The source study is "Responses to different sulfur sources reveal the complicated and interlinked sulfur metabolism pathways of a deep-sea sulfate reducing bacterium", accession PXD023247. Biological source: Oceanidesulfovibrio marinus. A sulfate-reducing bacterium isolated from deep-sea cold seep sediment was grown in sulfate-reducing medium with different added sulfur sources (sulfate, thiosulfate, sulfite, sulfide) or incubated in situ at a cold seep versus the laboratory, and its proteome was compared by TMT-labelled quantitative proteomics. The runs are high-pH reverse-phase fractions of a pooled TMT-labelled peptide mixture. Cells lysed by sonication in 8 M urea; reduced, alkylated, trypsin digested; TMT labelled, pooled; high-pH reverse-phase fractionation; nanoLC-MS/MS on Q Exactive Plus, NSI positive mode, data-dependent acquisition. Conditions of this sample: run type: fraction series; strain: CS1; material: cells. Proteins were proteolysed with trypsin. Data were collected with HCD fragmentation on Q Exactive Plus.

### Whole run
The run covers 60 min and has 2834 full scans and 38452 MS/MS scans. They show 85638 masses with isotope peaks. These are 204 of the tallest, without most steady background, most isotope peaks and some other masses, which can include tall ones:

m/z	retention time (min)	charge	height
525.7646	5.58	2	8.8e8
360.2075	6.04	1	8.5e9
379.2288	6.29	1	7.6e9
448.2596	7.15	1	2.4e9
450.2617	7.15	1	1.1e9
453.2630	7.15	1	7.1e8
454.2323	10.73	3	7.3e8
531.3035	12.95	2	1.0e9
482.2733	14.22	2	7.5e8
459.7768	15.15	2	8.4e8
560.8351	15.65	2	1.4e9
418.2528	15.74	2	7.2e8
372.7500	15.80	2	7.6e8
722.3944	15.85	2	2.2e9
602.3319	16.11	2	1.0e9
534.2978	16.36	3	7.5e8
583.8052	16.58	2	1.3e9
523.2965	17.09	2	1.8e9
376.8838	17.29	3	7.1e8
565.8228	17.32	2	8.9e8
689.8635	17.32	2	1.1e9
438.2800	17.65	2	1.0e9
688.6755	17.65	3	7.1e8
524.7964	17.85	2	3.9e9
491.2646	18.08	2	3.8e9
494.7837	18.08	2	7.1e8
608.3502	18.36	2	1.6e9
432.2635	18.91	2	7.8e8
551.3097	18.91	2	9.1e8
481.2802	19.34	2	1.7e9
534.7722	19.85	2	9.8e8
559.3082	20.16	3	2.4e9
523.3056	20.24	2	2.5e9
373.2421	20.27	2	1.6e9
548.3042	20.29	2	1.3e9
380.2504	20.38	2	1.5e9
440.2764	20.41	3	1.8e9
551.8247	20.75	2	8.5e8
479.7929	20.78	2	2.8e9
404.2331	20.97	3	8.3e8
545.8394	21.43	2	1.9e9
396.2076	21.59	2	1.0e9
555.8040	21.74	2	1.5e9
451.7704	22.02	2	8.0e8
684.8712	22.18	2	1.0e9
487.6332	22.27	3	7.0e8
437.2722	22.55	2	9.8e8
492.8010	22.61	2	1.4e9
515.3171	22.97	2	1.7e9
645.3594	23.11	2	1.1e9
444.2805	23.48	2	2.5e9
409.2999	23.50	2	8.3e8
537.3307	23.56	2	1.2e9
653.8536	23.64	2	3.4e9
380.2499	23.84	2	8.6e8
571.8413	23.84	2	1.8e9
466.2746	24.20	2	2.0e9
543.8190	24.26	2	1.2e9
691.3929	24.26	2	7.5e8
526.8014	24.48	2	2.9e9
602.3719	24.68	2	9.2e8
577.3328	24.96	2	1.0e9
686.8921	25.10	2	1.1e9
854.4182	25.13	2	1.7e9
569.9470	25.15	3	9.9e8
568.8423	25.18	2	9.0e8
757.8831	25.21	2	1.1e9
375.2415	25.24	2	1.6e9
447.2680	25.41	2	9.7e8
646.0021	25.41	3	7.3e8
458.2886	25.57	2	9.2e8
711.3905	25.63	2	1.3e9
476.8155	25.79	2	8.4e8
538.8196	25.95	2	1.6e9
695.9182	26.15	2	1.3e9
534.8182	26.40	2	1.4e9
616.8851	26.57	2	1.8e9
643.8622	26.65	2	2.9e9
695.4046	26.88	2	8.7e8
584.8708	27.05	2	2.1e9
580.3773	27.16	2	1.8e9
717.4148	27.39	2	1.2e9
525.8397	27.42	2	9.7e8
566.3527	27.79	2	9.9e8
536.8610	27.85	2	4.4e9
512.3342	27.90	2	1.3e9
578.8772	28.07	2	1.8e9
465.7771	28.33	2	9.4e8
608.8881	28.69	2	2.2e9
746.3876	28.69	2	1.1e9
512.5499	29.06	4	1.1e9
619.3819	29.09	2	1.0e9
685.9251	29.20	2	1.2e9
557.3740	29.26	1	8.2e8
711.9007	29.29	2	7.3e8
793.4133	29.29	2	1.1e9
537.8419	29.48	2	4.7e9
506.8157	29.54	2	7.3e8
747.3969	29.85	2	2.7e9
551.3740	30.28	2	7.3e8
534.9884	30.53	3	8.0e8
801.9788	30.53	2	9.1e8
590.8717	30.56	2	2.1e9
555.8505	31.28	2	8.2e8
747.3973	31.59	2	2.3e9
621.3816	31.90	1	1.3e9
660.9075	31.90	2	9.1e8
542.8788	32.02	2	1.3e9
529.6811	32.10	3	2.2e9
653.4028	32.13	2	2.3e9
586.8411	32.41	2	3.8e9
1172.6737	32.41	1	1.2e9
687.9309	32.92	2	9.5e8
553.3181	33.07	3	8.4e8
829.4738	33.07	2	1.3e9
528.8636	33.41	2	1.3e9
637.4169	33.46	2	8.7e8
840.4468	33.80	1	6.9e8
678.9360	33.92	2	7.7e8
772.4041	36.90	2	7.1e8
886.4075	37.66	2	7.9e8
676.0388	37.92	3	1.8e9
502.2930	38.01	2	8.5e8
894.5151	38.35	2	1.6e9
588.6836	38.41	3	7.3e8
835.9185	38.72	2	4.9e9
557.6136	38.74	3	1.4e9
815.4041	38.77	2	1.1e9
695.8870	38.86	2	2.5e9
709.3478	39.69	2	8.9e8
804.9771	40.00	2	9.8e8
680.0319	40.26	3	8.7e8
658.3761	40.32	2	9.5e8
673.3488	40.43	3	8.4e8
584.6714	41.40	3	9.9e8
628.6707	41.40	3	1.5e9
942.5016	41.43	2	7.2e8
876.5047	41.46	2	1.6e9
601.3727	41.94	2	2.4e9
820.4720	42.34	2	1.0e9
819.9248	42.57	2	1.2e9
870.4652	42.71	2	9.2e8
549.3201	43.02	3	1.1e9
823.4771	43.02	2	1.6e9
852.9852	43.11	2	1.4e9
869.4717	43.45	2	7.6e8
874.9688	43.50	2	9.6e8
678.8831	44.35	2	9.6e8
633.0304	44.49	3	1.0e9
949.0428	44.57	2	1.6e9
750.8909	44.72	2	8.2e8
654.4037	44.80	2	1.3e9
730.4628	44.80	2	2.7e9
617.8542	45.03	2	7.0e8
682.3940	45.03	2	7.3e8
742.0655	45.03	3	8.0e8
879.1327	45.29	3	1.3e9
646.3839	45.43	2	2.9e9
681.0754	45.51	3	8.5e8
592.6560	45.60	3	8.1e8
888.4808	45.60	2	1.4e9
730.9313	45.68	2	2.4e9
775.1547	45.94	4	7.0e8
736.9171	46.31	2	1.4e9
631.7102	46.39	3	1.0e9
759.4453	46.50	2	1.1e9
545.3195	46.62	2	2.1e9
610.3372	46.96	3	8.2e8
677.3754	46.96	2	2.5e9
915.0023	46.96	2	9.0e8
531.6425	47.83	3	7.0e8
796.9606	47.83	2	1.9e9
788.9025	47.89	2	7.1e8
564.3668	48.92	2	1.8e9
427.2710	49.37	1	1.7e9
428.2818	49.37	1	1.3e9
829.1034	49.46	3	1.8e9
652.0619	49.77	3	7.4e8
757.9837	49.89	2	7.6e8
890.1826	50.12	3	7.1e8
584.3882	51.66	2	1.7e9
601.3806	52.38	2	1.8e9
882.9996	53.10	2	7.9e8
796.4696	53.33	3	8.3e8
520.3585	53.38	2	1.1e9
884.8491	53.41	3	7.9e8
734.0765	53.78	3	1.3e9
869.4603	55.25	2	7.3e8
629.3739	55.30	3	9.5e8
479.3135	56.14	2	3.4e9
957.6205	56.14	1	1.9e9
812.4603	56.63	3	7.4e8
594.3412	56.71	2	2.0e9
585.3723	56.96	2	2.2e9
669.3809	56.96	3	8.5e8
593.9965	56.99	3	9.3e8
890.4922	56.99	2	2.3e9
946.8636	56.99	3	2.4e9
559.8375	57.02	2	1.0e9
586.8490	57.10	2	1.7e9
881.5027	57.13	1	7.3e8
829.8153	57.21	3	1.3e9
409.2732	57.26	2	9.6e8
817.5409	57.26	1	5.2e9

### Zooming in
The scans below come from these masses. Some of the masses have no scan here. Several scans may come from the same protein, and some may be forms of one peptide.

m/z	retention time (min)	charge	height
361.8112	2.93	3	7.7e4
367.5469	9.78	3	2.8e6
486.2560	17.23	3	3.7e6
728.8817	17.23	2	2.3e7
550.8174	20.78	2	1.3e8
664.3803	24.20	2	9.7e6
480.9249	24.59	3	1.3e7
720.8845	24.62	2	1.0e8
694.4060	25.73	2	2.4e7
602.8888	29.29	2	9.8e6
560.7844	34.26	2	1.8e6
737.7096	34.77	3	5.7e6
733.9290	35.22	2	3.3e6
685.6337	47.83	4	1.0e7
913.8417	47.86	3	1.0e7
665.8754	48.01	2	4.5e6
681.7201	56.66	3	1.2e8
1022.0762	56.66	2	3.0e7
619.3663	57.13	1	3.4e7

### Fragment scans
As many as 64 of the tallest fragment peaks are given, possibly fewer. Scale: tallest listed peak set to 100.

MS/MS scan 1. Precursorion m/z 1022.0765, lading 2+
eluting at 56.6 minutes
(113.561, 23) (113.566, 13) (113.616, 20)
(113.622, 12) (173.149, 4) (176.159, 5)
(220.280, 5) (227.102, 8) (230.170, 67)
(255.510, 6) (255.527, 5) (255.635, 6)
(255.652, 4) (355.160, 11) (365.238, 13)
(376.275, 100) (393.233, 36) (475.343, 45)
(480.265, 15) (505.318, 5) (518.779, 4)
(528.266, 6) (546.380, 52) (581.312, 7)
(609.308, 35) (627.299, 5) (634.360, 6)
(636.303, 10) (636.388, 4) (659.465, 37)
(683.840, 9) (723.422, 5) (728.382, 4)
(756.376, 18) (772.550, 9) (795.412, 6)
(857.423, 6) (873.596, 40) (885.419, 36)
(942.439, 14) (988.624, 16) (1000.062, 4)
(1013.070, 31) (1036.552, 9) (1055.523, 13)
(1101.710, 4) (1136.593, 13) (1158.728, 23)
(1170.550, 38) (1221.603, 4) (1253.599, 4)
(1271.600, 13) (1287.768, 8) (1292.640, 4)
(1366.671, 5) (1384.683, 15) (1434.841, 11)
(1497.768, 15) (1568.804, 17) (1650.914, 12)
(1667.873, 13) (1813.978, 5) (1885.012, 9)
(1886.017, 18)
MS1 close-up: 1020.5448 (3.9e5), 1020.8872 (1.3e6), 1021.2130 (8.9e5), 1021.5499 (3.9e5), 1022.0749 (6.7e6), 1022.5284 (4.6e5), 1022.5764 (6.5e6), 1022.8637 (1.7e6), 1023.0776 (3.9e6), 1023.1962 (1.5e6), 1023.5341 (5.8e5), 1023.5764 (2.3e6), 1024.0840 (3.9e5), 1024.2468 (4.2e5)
Fragment ions:
* 376.275 = y1 +K[+229.1629]
* 475.343 = y2 +V
* 546.380 = y3 +A
* 659.465 = y4 +L
* 772.550 = y5 +I
* 873.596 = y6 +T
* 988.624 = y7 +D
* 1101.710 = y8 +L
* 1158.728 = y9 +G
* 1287.768 = y10 +E
* 1434.841 = y11 +F
* 1650.914 = y13 +SE
* 393.233 = b1 +[+229.1629]-Y
* 480.265 = b2 +S
* 609.308 = b3 +E
* 756.376 = b4 +F
* 885.419 = b5 +E
* 942.439 = b6 +G
* 1055.523 = b7 +L
* 1170.550 = b8 +D
* 1271.600 = b9 +T
* 1384.683 = b10 +I
* 1497.768 = b11 +L
* 1568.804 = b12 +A
* 1667.873 = b13 +V
* 1253.599 = b9-H2O
* 1366.671 = b10-H2O
* 365.238 = a1
* 581.312 = a3
* 728.382 = a4
* 857.423 = a5
* 1013.070 = parent-H2O++
* 230.170 = cleaved tag
Top candidate: [+229.1629]-YSEFEGLDTILAVK[+229.1629] (high)
Source protein: Glycerophosphoryl diester phosphodiesterase (DQK91_15225, A0A6P1ZHH1)
Likely interfering peptide: [+229.1629]-FFQAGLENPEQVALATDEELEEK[+229.1629] (3+, m/z 1022.53): y2 505.318, y3 634.360, b8 1136.593, y8 1221.603, y9 1292.640

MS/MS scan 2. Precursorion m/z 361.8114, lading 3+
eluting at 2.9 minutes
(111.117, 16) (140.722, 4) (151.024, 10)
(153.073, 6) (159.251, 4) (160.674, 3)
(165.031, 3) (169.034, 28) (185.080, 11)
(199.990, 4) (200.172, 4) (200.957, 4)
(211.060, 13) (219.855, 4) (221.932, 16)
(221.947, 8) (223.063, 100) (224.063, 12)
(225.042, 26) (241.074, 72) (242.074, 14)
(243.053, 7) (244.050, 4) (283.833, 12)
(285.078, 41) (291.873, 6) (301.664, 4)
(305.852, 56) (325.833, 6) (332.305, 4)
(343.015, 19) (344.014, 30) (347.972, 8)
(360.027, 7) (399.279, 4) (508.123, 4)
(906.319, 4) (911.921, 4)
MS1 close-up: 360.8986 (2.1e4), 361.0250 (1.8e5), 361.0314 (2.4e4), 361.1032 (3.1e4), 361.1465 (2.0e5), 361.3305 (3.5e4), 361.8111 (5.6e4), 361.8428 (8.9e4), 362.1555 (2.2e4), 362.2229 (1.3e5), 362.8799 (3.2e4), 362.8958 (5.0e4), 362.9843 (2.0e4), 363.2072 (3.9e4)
Fragment ions: no assignments
Top candidate: unidentified

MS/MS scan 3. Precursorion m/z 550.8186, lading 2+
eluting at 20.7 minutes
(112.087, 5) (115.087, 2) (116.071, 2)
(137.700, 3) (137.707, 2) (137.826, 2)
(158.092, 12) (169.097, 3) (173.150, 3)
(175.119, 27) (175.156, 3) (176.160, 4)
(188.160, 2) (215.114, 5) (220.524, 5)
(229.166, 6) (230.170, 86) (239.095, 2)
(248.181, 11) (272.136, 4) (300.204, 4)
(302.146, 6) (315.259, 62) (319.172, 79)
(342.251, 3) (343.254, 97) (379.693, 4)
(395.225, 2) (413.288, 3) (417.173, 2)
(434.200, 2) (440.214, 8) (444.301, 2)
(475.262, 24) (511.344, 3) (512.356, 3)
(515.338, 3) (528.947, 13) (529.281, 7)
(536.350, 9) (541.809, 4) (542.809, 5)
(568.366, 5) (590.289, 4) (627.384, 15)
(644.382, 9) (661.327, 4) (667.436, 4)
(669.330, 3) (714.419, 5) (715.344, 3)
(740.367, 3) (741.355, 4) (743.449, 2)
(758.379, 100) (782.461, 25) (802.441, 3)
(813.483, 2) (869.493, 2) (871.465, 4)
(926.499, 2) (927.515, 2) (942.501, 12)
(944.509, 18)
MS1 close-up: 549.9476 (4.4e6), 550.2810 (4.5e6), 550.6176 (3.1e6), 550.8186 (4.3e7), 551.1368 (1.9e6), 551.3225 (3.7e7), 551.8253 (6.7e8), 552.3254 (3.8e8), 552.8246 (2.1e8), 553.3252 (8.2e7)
Fragment ions:
* 175.119 = y1 +R
* 319.172 = y3 +SG
* 434.200 = y4 +D
* 590.289 = y6 +GV
* 661.327 = y7 +A
* 758.379 = y8 +P
* 379.693 = y8++
* 343.254 = b1 +[+229.1629]-I
* 511.344 = b3 +PA
* 568.366 = b4 +G
* 667.436 = b5 +V
* 782.461 = b6 +D
* 869.493 = b7 +S
* 158.092 = y1-NH3
* 215.114 = y2-NH3
* 302.146 = y3-NH3
* 417.173 = y4-NH3
* 740.367 = y8-H2O
* 741.355 = y8-NH3
* 315.259 = a1
* 541.809 = parent-H2O++
* 169.097 = PA internal
* 440.214 = PAGVD internal
* 112.087 = R-NH3 immonium
* 230.170 = cleaved tag
Top candidate: [+229.1629]-IPAGVDSGR (high)
Source protein: J domain-containing protein (DQK91_14940, A0A6P1ZGH8)

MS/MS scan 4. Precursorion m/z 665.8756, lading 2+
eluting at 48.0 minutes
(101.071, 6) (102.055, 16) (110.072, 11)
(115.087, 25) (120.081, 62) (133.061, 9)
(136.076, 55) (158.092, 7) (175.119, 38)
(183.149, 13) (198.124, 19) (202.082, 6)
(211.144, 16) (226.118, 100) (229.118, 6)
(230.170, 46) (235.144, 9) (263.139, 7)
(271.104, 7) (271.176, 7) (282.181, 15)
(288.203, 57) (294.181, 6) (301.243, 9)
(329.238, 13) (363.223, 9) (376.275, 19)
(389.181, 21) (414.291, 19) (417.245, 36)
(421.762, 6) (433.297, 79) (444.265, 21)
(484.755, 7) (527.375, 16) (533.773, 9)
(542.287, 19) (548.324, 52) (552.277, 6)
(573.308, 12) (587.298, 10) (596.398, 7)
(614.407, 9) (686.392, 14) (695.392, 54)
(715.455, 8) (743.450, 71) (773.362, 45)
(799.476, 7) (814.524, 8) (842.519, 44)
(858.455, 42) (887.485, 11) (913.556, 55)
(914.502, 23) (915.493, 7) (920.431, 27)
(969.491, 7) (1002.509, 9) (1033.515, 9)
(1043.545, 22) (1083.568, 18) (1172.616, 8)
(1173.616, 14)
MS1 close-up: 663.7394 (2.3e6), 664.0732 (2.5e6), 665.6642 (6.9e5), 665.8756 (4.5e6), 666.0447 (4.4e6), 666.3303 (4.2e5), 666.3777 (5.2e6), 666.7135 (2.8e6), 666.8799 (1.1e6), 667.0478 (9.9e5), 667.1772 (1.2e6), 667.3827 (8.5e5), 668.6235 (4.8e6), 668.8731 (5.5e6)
Fragment ions:
* 175.119 = y1 +R
* 288.203 = y2 +L
* 417.245 = y3 +E
* 887.485 = y7
* 1002.509 = y8 +D
* 329.238 = b1 +[+229.1629]-V
* 444.265 = b2 +D
* 573.308 = b3 +E
* 686.392 = b4 +I
* 799.476 = b5 +I
* 914.502 = b6 +D
* 1043.545 = b7 +E
* 158.092 = y1-NH3
* 271.176 = y2-NH3
* 301.243 = a1
* 102.055 = E immonium
* 230.170 = cleaved tag
Top candidate: [+229.1629]-VDEIIDELR (high)
Source protein: NADH-quinone oxidoreductase subunit NuoE (nuoE, A0A6P1ZG15)

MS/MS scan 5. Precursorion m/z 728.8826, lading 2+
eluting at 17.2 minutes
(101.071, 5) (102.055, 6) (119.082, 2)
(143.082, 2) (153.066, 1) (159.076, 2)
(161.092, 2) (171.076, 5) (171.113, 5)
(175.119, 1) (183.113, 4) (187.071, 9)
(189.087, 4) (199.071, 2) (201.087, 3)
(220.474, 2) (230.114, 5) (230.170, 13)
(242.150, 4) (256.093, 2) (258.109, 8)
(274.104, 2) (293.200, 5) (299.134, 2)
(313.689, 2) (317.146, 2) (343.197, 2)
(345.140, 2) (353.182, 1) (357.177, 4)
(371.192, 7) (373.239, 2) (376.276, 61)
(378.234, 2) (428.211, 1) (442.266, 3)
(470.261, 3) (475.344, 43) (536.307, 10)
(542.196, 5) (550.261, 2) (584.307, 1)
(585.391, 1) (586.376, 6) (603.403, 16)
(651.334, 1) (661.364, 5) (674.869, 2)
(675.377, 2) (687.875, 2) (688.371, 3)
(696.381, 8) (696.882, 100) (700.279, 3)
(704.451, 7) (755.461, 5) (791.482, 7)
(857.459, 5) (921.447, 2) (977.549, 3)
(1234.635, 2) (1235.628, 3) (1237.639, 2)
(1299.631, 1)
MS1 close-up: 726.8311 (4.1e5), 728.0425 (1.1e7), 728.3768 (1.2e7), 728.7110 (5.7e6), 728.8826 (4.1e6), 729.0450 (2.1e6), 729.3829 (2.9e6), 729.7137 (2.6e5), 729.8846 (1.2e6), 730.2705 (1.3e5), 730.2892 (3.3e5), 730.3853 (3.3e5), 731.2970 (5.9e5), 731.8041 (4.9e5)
Fragment ions:
* 376.276 = y1 +K[+229.1629]
* 536.307 = y2 +C[+57.0215]
* 651.334 = y3 +D
* 921.447 = b6
* 857.459 = b6-CH4SO
* 696.882 = parent-CH4SO++
* 230.170 = cleaved tag
Top candidate: [+229.1629]-M[+15.9949]NTTLDC[+57.0215]K[+229.1629] (fairly high)
Source protein: Sulfurtransferase-like selenium metabolism protein YedF (yedF, A0ABX6NBY2)

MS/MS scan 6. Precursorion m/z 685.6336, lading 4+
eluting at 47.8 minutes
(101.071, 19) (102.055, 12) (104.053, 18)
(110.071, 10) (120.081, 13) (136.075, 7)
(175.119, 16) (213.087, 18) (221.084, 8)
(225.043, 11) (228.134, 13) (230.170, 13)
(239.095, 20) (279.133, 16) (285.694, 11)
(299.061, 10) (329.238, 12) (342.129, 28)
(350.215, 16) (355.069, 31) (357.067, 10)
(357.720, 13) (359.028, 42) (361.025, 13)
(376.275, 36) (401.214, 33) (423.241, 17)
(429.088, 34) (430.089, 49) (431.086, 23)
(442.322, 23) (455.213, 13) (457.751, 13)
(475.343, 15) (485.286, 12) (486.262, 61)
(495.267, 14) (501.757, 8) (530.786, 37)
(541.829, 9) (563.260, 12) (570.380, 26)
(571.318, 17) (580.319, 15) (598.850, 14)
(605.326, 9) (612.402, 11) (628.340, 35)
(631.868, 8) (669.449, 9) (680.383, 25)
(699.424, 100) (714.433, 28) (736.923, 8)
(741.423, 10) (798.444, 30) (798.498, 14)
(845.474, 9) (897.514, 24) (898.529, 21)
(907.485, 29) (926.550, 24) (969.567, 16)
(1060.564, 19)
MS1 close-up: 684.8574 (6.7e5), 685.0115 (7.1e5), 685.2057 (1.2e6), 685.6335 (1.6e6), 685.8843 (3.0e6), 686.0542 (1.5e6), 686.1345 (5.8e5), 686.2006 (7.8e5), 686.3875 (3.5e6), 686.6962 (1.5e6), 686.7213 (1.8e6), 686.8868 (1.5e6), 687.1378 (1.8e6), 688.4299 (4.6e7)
Fragment ions:
* 376.275 = y1 +K[+229.1629]
* 475.343 = y2 +V
* 612.402 = y3 +H
* 898.529 = y6 +AQS
* 969.567 = y7 +A
* 485.286 = y7++
* 541.829 = y8++ +L
* 598.850 = y9++ +N
* 680.383 = y10++ +Y
* 736.923 = y11++ +L
* 907.485 = y14++ +PDE
* 605.326 = y14+++
* 329.238 = b1 +[+229.1629]-V
* 442.322 = b2 +I
* 570.380 = b3 +Q
* 699.424 = b4 +E
* 798.498 = b5 +V
* 926.550 = b6 +Q
* 342.129 = PDE internal
* 455.213 = PDEL internal
* 101.071 = Q immonium
* 102.055 = E immonium
* 110.071 = H immonium
* 136.075 = Y immonium
* 230.170 = cleaved tag
Top candidate: [+229.1629]-VIQEVQPDELYNLAAQSHVK[+229.1629] (high)
Source protein: GDP-mannose 4,6-dehydratase (gmd, A0ABX6NAJ8)
Likely interfering peptide: [+229.1629]-AALTGAMSGAVVGLGGIPER (3+, m/z 686.05): y1 175.119, y3 401.214, y5 571.318, y6 628.340, b6 714.433, y7 741.423, y8 798.444, b7 845.474, y9 897.514, b10 1060.564

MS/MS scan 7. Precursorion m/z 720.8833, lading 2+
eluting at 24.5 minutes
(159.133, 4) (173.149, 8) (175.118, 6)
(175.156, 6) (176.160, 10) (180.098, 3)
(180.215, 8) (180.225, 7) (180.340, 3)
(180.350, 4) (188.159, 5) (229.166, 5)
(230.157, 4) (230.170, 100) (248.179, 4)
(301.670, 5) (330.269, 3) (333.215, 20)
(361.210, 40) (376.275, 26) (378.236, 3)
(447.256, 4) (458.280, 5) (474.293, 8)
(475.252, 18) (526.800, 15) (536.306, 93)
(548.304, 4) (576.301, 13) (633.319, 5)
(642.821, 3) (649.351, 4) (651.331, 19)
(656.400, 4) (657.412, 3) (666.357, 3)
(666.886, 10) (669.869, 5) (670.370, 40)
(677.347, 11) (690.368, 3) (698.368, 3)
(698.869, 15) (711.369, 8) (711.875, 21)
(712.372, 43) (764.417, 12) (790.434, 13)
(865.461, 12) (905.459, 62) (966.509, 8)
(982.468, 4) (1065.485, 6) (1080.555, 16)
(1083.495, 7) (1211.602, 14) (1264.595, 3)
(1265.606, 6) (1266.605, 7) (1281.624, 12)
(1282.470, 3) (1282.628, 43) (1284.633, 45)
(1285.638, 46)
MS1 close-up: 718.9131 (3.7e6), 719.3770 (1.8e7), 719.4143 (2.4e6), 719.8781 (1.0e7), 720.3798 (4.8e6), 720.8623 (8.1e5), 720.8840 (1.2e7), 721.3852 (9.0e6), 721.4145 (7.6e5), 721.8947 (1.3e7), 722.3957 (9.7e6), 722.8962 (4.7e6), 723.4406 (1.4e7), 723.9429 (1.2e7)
Compared with scan 5, this peptide measures about 16.00 Da lighter. Recurring here: that scan's y1, y2 and y3. Moved by the same mass: that scan's b6 to 905.459.
Fragment ions:
* 376.275 = y1 +K[+229.1629]
* 536.306 = y2 +C[+57.0215]
* 651.331 = y3 +D
* 764.417 = y4 +L
* 865.461 = y5 +T
* 966.509 = y6 +T
* 1080.555 = y7 +N
* 361.210 = b1 +[+229.1629]-M
* 475.252 = b2 +N
* 576.301 = b3 +T
* 677.347 = b4 +T
* 790.434 = b5 +L
* 905.459 = b6 +D
* 1065.485 = b7 +C[+57.0215]
* 633.319 = y3-H2O
* 333.215 = a1
* 447.256 = a2
* 548.304 = a3
* 649.351 = a4
* 711.875 = parent-H2O++
* 712.372 = parent-NH3++
* 230.170 = cleaved tag
Top candidate: [+229.1629]-MNTTLDC[+57.0215]K[+229.1629] (high)
Source protein: Sulfurtransferase-like selenium metabolism protein YedF (yedF, A0ABX6NBY2)

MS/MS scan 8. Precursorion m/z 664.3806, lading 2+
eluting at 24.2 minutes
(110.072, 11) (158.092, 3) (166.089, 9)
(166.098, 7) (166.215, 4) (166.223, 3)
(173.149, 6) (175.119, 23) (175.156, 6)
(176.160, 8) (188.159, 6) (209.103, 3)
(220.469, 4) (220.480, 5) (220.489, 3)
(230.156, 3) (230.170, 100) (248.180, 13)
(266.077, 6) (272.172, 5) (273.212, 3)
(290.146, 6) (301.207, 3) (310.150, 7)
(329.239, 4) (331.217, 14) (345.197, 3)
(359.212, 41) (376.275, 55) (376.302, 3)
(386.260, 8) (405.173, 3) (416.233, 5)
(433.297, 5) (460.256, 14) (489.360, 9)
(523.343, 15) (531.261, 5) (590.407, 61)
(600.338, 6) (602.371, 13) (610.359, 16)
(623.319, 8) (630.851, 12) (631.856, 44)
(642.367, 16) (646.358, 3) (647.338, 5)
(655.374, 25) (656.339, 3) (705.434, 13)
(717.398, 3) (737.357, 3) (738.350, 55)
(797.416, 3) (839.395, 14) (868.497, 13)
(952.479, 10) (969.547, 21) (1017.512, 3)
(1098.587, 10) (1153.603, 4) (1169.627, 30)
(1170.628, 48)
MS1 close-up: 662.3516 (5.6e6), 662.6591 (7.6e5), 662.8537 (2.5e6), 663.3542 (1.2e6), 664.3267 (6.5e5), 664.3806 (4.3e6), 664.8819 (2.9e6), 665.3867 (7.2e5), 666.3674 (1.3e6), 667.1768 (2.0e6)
Fragment ions:
* 376.275 = y1 +K[+229.1629]
* 489.360 = y2 +L
* 590.407 = y3 +T
* 705.434 = y4 +D
* 868.497 = y5 +Y
* 969.547 = y6 +T
* 359.212 = b1 +[+229.1629]-E
* 460.256 = b2 +T
* 623.319 = b3 +Y
* 738.350 = b4 +D
* 839.395 = b5 +T
* 952.479 = b6 +L
* 331.217 = a1
* 655.374 = parent-H2O++
* 230.170 = cleaved tag
Top candidate: [+229.1629]-ETYDTLK[+229.1629] (high)
Source protein: Glycerophosphoryl diester phosphodiesterase (DQK91_15225, A0A6P1ZHH1)

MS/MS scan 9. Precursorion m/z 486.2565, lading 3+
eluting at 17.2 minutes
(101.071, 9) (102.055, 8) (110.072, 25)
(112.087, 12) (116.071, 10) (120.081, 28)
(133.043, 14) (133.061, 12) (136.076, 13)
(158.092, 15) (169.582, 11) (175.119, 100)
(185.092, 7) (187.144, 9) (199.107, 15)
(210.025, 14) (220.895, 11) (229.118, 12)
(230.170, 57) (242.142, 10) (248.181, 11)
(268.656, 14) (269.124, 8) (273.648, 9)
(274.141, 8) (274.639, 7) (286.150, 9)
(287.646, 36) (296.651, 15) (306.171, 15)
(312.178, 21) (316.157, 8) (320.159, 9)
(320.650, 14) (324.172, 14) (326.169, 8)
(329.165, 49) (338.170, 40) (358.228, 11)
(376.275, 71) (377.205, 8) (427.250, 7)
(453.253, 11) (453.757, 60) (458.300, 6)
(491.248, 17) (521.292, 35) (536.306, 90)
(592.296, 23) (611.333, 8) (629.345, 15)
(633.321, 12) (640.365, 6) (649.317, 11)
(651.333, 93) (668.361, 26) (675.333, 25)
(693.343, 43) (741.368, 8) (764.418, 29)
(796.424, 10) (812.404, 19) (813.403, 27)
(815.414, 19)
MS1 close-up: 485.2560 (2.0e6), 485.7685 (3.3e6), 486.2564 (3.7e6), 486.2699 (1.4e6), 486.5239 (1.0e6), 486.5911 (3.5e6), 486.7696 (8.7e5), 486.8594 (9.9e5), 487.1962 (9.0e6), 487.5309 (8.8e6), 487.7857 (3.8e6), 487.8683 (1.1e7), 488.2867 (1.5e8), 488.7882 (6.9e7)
The same neutral mass as scan 5, in a different charge state and at about the same time. Shared peaks include that scan's y1, y2 and y3.
Fragment ions:
* 376.275 = y1 +K[+229.1629]
* 536.306 = y2 +C[+57.0215]
* 268.656 = y2++
* 651.333 = y3 +D
* 326.169 = y3++
* 764.418 = y4 +L
* 377.205 = b1 +[+229.1629]-M[+15.9949]
* 491.248 = b2 +N
* 592.296 = b3 +T
* 693.343 = b4 +T
* 633.321 = y3-H2O
* 427.250 = b2-CH4SO
* 629.345 = b4-CH4SO
* 675.333 = b4-H2O
* 133.043 = C(cam) immonium
* 230.170 = cleaved tag
Top candidate: [+229.1629]-M[+15.9949]NTTLDC[+57.0215]K[+229.1629] (high)
Source protein: Sulfurtransferase-like selenium metabolism protein YedF (yedF, A0ABX6NBY2)

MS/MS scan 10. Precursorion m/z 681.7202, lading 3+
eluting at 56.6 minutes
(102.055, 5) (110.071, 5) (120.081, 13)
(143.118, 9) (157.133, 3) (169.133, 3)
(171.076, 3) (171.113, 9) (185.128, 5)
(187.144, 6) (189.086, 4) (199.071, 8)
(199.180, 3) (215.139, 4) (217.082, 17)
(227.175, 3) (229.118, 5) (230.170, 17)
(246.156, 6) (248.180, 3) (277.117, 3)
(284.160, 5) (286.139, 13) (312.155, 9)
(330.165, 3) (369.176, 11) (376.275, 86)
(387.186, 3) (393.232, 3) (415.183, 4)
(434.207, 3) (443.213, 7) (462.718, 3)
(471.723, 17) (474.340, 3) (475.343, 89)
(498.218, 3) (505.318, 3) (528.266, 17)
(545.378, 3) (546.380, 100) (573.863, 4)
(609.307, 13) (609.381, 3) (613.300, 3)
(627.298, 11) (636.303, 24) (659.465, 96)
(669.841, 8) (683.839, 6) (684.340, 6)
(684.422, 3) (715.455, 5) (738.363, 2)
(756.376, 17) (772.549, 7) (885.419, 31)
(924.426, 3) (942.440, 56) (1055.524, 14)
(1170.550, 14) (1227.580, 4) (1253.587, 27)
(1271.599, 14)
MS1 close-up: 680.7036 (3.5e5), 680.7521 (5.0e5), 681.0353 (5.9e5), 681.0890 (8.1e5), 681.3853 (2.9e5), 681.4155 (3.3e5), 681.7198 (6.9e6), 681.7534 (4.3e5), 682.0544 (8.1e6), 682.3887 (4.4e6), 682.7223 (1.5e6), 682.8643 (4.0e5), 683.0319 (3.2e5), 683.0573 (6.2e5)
The same neutral mass as scan 1, at another charge and at about the same time. Recurring here: scan 1's b7, b8, b9, y1, y2, y3, y4 and y5.
Fragment ions:
* 376.275 = y1 +K[+229.1629]
* 475.343 = y2 +V
* 546.380 = y3 +A
* 659.465 = y4 +L
* 772.549 = y5 +I
* 393.232 = b1 +[+229.1629]-Y
* 609.307 = b3 +SE
* 756.376 = b4 +F
* 885.419 = b5 +E
* 942.440 = b6 +G
* 1055.524 = b7 +L
* 1170.550 = b8 +D
* 1271.599 = b9 +T
* 738.363 = b4-H2O
* 924.426 = b6-H2O
* 1253.587 = b9-H2O
* 143.118 = GL-CO internal
* 157.133 = LA-CO internal
* 171.113 = GL internal
* 185.128 = LA internal
* 187.144 = TI-CO internal
* 189.086 = SE-CO internal
* 199.071 = SE-H2O internal
* 199.180 = IL-CO internal
* 215.139 = TI internal
* 217.082 = SE internal
* 227.175 = IL internal
* 229.118 = LD internal
* 277.117 = EF internal
* 286.139 = GLD internal
* 312.155 = LDT-H2O internal
* 330.165 = LDT internal
* 387.186 = GLDT internal
* 415.183 = EGLD internal
* 102.055 = E immonium
* 120.081 = F immonium
* 230.170 = cleaved tag
Top candidate: [+229.1629]-YSEFEGLDTILAVK[+229.1629] (high)
Source protein: Glycerophosphoryl diester phosphodiesterase (DQK91_15225, A0A6P1ZHH1)

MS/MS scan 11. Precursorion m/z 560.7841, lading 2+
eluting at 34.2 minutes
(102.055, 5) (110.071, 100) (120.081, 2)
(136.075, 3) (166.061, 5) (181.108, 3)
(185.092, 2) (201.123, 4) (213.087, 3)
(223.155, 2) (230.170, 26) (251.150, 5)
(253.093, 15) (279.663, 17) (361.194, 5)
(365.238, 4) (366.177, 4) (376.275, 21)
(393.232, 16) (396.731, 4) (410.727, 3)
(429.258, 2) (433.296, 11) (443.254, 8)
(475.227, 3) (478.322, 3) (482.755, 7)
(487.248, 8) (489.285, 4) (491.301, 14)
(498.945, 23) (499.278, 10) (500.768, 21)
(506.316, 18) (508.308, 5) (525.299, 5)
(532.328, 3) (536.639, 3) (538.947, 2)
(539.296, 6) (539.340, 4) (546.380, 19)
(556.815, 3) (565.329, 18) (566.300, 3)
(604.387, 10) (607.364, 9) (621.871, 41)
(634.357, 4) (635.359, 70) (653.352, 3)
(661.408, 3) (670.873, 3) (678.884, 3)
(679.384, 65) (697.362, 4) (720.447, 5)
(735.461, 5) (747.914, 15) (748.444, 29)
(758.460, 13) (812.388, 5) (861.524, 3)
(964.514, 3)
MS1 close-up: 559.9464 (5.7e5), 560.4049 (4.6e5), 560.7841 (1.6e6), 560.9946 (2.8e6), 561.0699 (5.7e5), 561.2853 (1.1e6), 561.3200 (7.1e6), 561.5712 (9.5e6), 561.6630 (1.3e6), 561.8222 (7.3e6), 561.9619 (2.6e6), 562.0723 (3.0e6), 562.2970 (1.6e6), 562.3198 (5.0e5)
Fragment ions: no assignments
Top candidate: unidentified
Several fragments fit a peptide of similar m/z: [+229.1629]-YIEIHDINTRPDLGK[+229.1629] (4+, m/z 561.32): y1 376.275, y2 433.296, b2 506.316, y3 546.380, b3 635.359, y4 661.408, b4 748.444, y5 758.460

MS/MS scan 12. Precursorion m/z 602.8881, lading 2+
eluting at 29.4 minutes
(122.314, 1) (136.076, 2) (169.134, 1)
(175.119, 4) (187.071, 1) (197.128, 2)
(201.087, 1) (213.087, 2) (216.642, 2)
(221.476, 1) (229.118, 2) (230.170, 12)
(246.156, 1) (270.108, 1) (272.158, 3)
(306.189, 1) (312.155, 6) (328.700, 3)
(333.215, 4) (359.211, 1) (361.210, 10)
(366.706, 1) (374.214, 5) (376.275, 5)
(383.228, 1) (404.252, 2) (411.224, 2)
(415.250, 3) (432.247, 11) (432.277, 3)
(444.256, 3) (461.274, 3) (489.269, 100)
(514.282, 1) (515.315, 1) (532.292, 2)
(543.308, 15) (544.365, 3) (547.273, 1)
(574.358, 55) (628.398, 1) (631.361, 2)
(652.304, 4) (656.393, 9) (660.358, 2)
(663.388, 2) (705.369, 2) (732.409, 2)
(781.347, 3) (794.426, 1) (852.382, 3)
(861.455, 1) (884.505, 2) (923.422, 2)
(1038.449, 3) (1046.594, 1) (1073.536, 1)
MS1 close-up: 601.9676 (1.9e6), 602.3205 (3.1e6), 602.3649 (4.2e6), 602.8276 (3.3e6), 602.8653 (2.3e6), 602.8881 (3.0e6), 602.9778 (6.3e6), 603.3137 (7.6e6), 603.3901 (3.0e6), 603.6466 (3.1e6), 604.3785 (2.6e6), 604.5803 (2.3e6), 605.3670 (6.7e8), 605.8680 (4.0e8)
Fragment ions: no assignments
Top candidate: unidentified
Several fragments fit a peptide of similar m/z: [+229.1629]-SQSVTPDGVNFPATR (3+, m/z 602.32): y1 175.119, y4 444.256, b3 532.292, b4 631.361, y6 705.369, b5 732.409, y8 861.455, y10 1073.536

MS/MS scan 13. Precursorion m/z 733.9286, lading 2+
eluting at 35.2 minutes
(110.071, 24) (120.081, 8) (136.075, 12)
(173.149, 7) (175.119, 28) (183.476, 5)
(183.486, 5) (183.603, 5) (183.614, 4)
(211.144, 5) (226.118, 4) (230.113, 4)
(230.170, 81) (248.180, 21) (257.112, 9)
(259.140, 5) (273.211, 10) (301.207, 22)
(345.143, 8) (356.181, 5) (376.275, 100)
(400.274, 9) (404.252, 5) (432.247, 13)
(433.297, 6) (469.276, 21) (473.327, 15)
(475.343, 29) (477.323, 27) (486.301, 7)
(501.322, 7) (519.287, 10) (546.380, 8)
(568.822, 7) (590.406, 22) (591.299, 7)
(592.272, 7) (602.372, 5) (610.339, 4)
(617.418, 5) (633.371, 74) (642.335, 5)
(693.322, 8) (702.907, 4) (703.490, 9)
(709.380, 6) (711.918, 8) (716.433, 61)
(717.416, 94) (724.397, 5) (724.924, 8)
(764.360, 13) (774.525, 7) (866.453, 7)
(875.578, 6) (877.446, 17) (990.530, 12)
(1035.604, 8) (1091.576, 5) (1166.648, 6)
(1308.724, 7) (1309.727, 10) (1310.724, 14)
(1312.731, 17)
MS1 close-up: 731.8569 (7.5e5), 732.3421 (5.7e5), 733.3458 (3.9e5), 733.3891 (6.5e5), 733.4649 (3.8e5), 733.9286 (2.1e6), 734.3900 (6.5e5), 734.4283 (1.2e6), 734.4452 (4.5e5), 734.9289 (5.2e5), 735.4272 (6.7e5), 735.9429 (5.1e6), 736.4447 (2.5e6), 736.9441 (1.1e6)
Fragment ions:
* 376.275 = y1 +K[+229.1629]
* 477.323 = y2 +T
* 590.406 = y3 +I
* 703.490 = y4 +I
* 774.525 = y5 +A
* 875.578 = y6 +T
* 1035.604 = y7 +C[+57.0215]
* 1166.648 = y8 +M
* 301.207 = b1 +[+229.1629]-A
* 432.247 = b2 +M
* 592.272 = b3 +C[+57.0215]
* 693.322 = b4 +T
* 764.360 = b5 +A
* 877.446 = b6 +I
* 990.530 = b7 +I
* 1091.576 = b8 +T
* 273.211 = a1
* 404.252 = a2
* 724.924 = parent-H2O++
* 230.170 = cleaved tag
Top candidate: [+229.1629]-AMC[+57.0215]TAIITK[+229.1629] (high)
Source protein: Cysteine rich repeat-containing protein (E8L03_01850, A0ABX6NAY2)

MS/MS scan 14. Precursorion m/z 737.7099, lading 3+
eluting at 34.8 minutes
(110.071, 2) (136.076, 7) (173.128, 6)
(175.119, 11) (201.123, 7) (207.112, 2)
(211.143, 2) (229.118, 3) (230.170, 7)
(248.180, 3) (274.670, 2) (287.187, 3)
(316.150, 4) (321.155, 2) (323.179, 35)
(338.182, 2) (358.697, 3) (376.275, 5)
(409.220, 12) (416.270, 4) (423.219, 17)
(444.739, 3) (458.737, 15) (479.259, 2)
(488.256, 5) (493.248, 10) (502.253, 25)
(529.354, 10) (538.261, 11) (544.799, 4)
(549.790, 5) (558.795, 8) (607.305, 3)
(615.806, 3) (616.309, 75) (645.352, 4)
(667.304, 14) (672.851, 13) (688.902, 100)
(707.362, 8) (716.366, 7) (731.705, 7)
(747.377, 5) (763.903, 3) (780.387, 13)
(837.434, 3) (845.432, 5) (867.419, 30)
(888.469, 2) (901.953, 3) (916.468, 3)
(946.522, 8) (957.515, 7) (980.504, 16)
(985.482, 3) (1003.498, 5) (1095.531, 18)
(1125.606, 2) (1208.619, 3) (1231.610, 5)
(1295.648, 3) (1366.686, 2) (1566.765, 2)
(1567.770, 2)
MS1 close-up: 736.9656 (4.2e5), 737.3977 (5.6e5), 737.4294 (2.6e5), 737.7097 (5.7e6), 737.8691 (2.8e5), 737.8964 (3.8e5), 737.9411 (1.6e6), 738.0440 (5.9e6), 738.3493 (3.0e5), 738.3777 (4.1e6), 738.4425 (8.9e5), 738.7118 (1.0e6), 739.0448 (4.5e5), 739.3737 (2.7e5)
Fragment ions:
* 175.119 = y1 +R
* 338.182 = y2 +Y
* 409.220 = y3 +A
* 538.261 = y4 +E
* 667.304 = y5 +E
* 780.387 = y6 +L
* 867.419 = y7 +S
* 980.504 = y8 +L
* 1095.531 = y9 +D
* 1208.619 = y10 +L
* 1295.648 = y11 +S
* 1366.686 = y12 +A
* 1566.765 = y14 +AE
* 645.352 = b4
* 323.179 = b4++
* 358.697 = b5++ +A
* 845.432 = b6 +E
* 423.219 = b6++
* 916.468 = b7 +A
* 458.737 = b7++
* 1003.498 = b8 +S
* 502.253 = b8++
* 558.795 = b9++ +L
* 1231.610 = b10 +D
* 616.309 = b10++
* 672.851 = b11++ +L
* 716.366 = b12++ +S
* 837.434 = b14++ +LE
* 901.953 = b15++ +E
* 321.155 = y2-NH3
* 985.482 = b8-H2O
* 493.248 = b8-H2O++
* 549.790 = b9-H2O++
* 607.305 = b10-H2O++
* 707.362 = b12-H2O++
* 763.903 = b13-H2O++
* 888.469 = a7
* 731.705 = parent-H2O+++
* 173.128 = SL-CO internal
* 201.123 = SL internal
* 229.118 = LD internal
* 316.150 = SLD internal
* 136.076 = Y immonium
* 230.170 = cleaved tag
* 1567.770 = y14 13C
Top candidate: [+229.1629]-RGSDAEASLDLSLEEAYR (high)
Source protein: J domain-containing protein (DQK91_14940, A0A6P1ZGH8)

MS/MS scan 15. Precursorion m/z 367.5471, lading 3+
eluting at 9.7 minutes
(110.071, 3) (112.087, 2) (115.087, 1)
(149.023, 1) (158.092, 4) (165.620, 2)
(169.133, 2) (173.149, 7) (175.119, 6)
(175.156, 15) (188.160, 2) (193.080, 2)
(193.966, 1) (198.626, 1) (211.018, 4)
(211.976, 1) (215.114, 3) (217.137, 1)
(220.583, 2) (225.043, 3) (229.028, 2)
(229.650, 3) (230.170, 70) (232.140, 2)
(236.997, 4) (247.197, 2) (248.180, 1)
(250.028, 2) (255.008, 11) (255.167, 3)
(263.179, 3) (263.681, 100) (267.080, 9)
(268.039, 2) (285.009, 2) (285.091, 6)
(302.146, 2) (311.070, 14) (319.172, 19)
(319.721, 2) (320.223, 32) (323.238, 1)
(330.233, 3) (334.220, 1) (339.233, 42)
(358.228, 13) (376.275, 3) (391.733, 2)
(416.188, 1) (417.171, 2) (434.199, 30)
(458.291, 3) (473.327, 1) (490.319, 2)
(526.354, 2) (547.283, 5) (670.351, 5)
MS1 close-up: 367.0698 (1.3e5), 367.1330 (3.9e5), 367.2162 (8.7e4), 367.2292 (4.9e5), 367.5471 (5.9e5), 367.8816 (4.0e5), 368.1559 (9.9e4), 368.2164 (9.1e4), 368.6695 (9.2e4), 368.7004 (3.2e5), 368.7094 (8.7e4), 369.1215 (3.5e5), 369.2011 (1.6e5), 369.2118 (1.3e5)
The same neutral mass as scan 3, in a different charge state, but 11 min earlier. Recurring here: that scan's y1, y3 and y4.
Fragment ions:
* 175.119 = y1 +R
* 232.140 = y2 +G
* 319.172 = y3 +S
* 434.199 = y4 +D
* 158.092 = y1-NH3
* 215.114 = y2-NH3
* 302.146 = y3-NH3
* 416.188 = y4-H2O
* 417.171 = y4-NH3
* 112.087 = R-NH3 immonium
* 230.170 = cleaved tag
Top candidate: [+229.1629]-IPAGVDSGR (fairly high)
Source protein: J domain-containing protein (DQK91_14940, A0A6P1ZGH8)

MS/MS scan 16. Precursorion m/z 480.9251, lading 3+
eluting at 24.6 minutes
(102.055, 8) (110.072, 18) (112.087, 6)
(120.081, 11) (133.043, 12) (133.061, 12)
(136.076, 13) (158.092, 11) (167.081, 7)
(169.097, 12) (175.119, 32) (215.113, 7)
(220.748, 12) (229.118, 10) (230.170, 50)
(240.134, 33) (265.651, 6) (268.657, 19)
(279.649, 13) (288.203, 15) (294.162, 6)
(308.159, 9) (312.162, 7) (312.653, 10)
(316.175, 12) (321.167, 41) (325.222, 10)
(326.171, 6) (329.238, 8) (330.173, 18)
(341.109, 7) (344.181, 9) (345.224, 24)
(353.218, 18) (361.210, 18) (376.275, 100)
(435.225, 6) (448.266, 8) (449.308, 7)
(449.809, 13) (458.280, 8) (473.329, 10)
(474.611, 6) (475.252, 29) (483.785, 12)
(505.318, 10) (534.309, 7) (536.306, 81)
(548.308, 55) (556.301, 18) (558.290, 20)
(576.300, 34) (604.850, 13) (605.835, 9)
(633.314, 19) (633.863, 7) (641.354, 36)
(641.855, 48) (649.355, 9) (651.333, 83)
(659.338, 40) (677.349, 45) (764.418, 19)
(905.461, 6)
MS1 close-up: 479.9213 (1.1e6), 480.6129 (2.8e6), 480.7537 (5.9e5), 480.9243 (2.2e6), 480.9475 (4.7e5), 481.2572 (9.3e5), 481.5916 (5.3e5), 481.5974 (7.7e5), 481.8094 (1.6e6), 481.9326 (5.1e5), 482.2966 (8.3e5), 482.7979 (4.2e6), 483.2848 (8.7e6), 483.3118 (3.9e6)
Same neutral mass as scan 7, at another charge and at about the same time. Shared peaks include that scan's b2, b3, b4, b6, y1, y2, y3 and y4.
Fragment ions:
* 376.275 = y1 +K[+229.1629]
* 536.306 = y2 +C[+57.0215]
* 268.657 = y2++
* 651.333 = y3 +D
* 326.171 = y3++
* 764.418 = y4 +L
* 361.210 = b1 +[+229.1629]-M
* 475.252 = b2 +N
* 576.300 = b3 +T
* 677.349 = b4 +T
* 905.461 = b6 +LD
* 558.290 = b3-H2O
* 659.338 = b4-H2O
* 548.308 = a3
* 649.355 = a4
* 229.118 = LD internal
* 133.043 = C(cam) immonium
* 230.170 = cleaved tag
Top candidate: [+229.1629]-MNTTLDC[+57.0215]K[+229.1629] (high)
Source protein: Sulfurtransferase-like selenium metabolism protein YedF (yedF, A0ABX6NBY2)

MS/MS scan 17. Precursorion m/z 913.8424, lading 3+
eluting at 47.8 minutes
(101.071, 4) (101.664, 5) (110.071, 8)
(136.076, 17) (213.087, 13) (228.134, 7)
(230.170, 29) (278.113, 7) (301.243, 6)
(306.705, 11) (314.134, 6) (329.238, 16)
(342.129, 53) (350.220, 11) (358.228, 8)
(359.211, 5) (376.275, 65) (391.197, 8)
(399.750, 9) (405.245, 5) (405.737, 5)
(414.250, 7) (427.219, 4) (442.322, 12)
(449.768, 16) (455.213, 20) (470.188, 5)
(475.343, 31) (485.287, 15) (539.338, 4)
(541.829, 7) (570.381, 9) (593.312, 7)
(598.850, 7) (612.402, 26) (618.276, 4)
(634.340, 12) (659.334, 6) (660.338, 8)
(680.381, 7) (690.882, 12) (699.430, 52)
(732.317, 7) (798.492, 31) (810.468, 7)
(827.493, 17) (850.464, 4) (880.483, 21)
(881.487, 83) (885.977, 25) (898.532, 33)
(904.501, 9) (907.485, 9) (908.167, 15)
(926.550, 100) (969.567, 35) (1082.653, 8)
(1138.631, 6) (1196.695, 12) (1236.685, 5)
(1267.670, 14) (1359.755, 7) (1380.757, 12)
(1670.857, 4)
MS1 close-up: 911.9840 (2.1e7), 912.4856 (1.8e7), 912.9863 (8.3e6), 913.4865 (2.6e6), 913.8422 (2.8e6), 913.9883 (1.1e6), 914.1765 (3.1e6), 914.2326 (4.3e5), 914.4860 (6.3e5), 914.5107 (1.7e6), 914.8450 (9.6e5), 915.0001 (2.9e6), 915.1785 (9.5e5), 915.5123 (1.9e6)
Same neutral mass as scan 6, in a different charge state and at about the same time. Recurring here: that scan's y3, y6, y7, y7++, y8++, y9++, y10++ and y14++.
Fragment ions:
* 376.275 = y1 +K[+229.1629]
* 475.343 = y2 +V
* 612.402 = y3 +H
* 306.705 = y3++
* 350.220 = y4++ +S
* 827.493 = y5 +Q
* 414.250 = y5++
* 898.532 = y6 +A
* 449.768 = y6++
* 969.567 = y7 +A
* 485.287 = y7++
* 1082.653 = y8 +L
* 541.829 = y8++
* 1196.695 = y9 +N
* 598.850 = y9++
* 1359.755 = y10 +Y
* 680.381 = y10++
* 907.485 = y14++
* 329.238 = b1 +[+229.1629]-V
* 442.322 = b2 +I
* 570.381 = b3 +Q
* 699.430 = b4 +E
* 798.492 = b5 +V
* 926.550 = b6 +Q
* 1138.631 = b8 +PD
* 1267.670 = b9 +E
* 1380.757 = b10 +L
* 810.468 = y5-NH3
* 405.245 = y5-H2O++
* 405.737 = y5-NH3++
* 301.243 = a1
* 908.167 = parent-NH3+++
* 213.087 = PD internal
* 228.134 = VQ internal
* 278.113 = YN internal
* 342.129 = PDE internal
* 391.197 = LYN internal
* 455.213 = PDEL internal
* 470.188 = QPDE internal
* 618.276 = PDELY internal
* 732.317 = PDELYN internal
* 101.071 = Q immonium
* 110.071 = H immonium
* 136.076 = Y immonium
* 230.170 = cleaved tag
Top candidate: [+229.1629]-VIQEVQPDELYNLAAQSHVK[+229.1629] (high)
Source protein: GDP-mannose 4,6-dehydratase (gmd, A0ABX6NAJ8)

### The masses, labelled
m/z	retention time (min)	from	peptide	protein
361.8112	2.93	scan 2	unknown	-
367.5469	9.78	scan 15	[+229.1629]-IPAGVDSGR	J domain-containing protein (A0A6P1ZGH8)
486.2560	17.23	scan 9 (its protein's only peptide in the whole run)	[+229.1629]-M[+15.9949]NTTLDC[+57.0215]K[+229.1629]	yedF (rests on one peptide)
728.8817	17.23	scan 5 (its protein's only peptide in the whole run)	[+229.1629]-M[+15.9949]NTTLDC[+57.0215]K[+229.1629]	yedF (rests on one peptide)
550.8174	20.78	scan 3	[+229.1629]-IPAGVDSGR	J domain-containing protein (A0A6P1ZGH8)
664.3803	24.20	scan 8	[+229.1629]-ETYDTLK[+229.1629]	Glycerophosphoryl diester phosphodiesterase (A0A6P1ZHH1)
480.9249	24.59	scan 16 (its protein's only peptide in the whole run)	[+229.1629]-MNTTLDC[+57.0215]K[+229.1629]	yedF (rests on one peptide)
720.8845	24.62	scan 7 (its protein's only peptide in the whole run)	[+229.1629]-MNTTLDC[+57.0215]K[+229.1629]	yedF (rests on one peptide)
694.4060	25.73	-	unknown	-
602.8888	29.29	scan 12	unknown	-
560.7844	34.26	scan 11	unknown	-
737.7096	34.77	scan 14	[+229.1629]-RGSDAEASLDLSLEEAYR	J domain-containing protein (A0A6P1ZGH8)
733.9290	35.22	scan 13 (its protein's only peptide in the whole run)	[+229.1629]-AMC[+57.0215]TAIITK[+229.1629]	Cysteine rich repeat-containing protein (A0ABX6NAY2) (rests on one peptide)
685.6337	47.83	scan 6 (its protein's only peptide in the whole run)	[+229.1629]-VIQEVQPDELYNLAAQSHVK[+229.1629]	gmd (rests on one peptide)
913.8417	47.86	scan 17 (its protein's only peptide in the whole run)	[+229.1629]-VIQEVQPDELYNLAAQSHVK[+229.1629]	gmd (rests on one peptide)
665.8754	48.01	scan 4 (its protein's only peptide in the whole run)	[+229.1629]-VDEIIDELR	nuoE (rests on one peptide)
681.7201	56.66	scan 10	[+229.1629]-YSEFEGLDTILAVK[+229.1629]	Glycerophosphoryl diester phosphodiesterase (A0A6P1ZHH1)
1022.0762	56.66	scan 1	[+229.1629]-YSEFEGLDTILAVK[+229.1629]	Glycerophosphoryl diester phosphodiesterase (A0A6P1ZHH1)
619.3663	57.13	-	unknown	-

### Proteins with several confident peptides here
- Scans 1, 8 and 10: 2 peptides of Glycerophosphoryl diester phosphodiesterase (DQK91_15225, A0A6P1ZHH1). These scans cover residues 110-123 and 142-148 of its 200 residues.
- Scans 3, 14 and 15: 2 peptides of J domain-containing protein (DQK91_14940, A0A6P1ZGH8). These scans cover residues 151-168 and 271-279 of its 330 residues.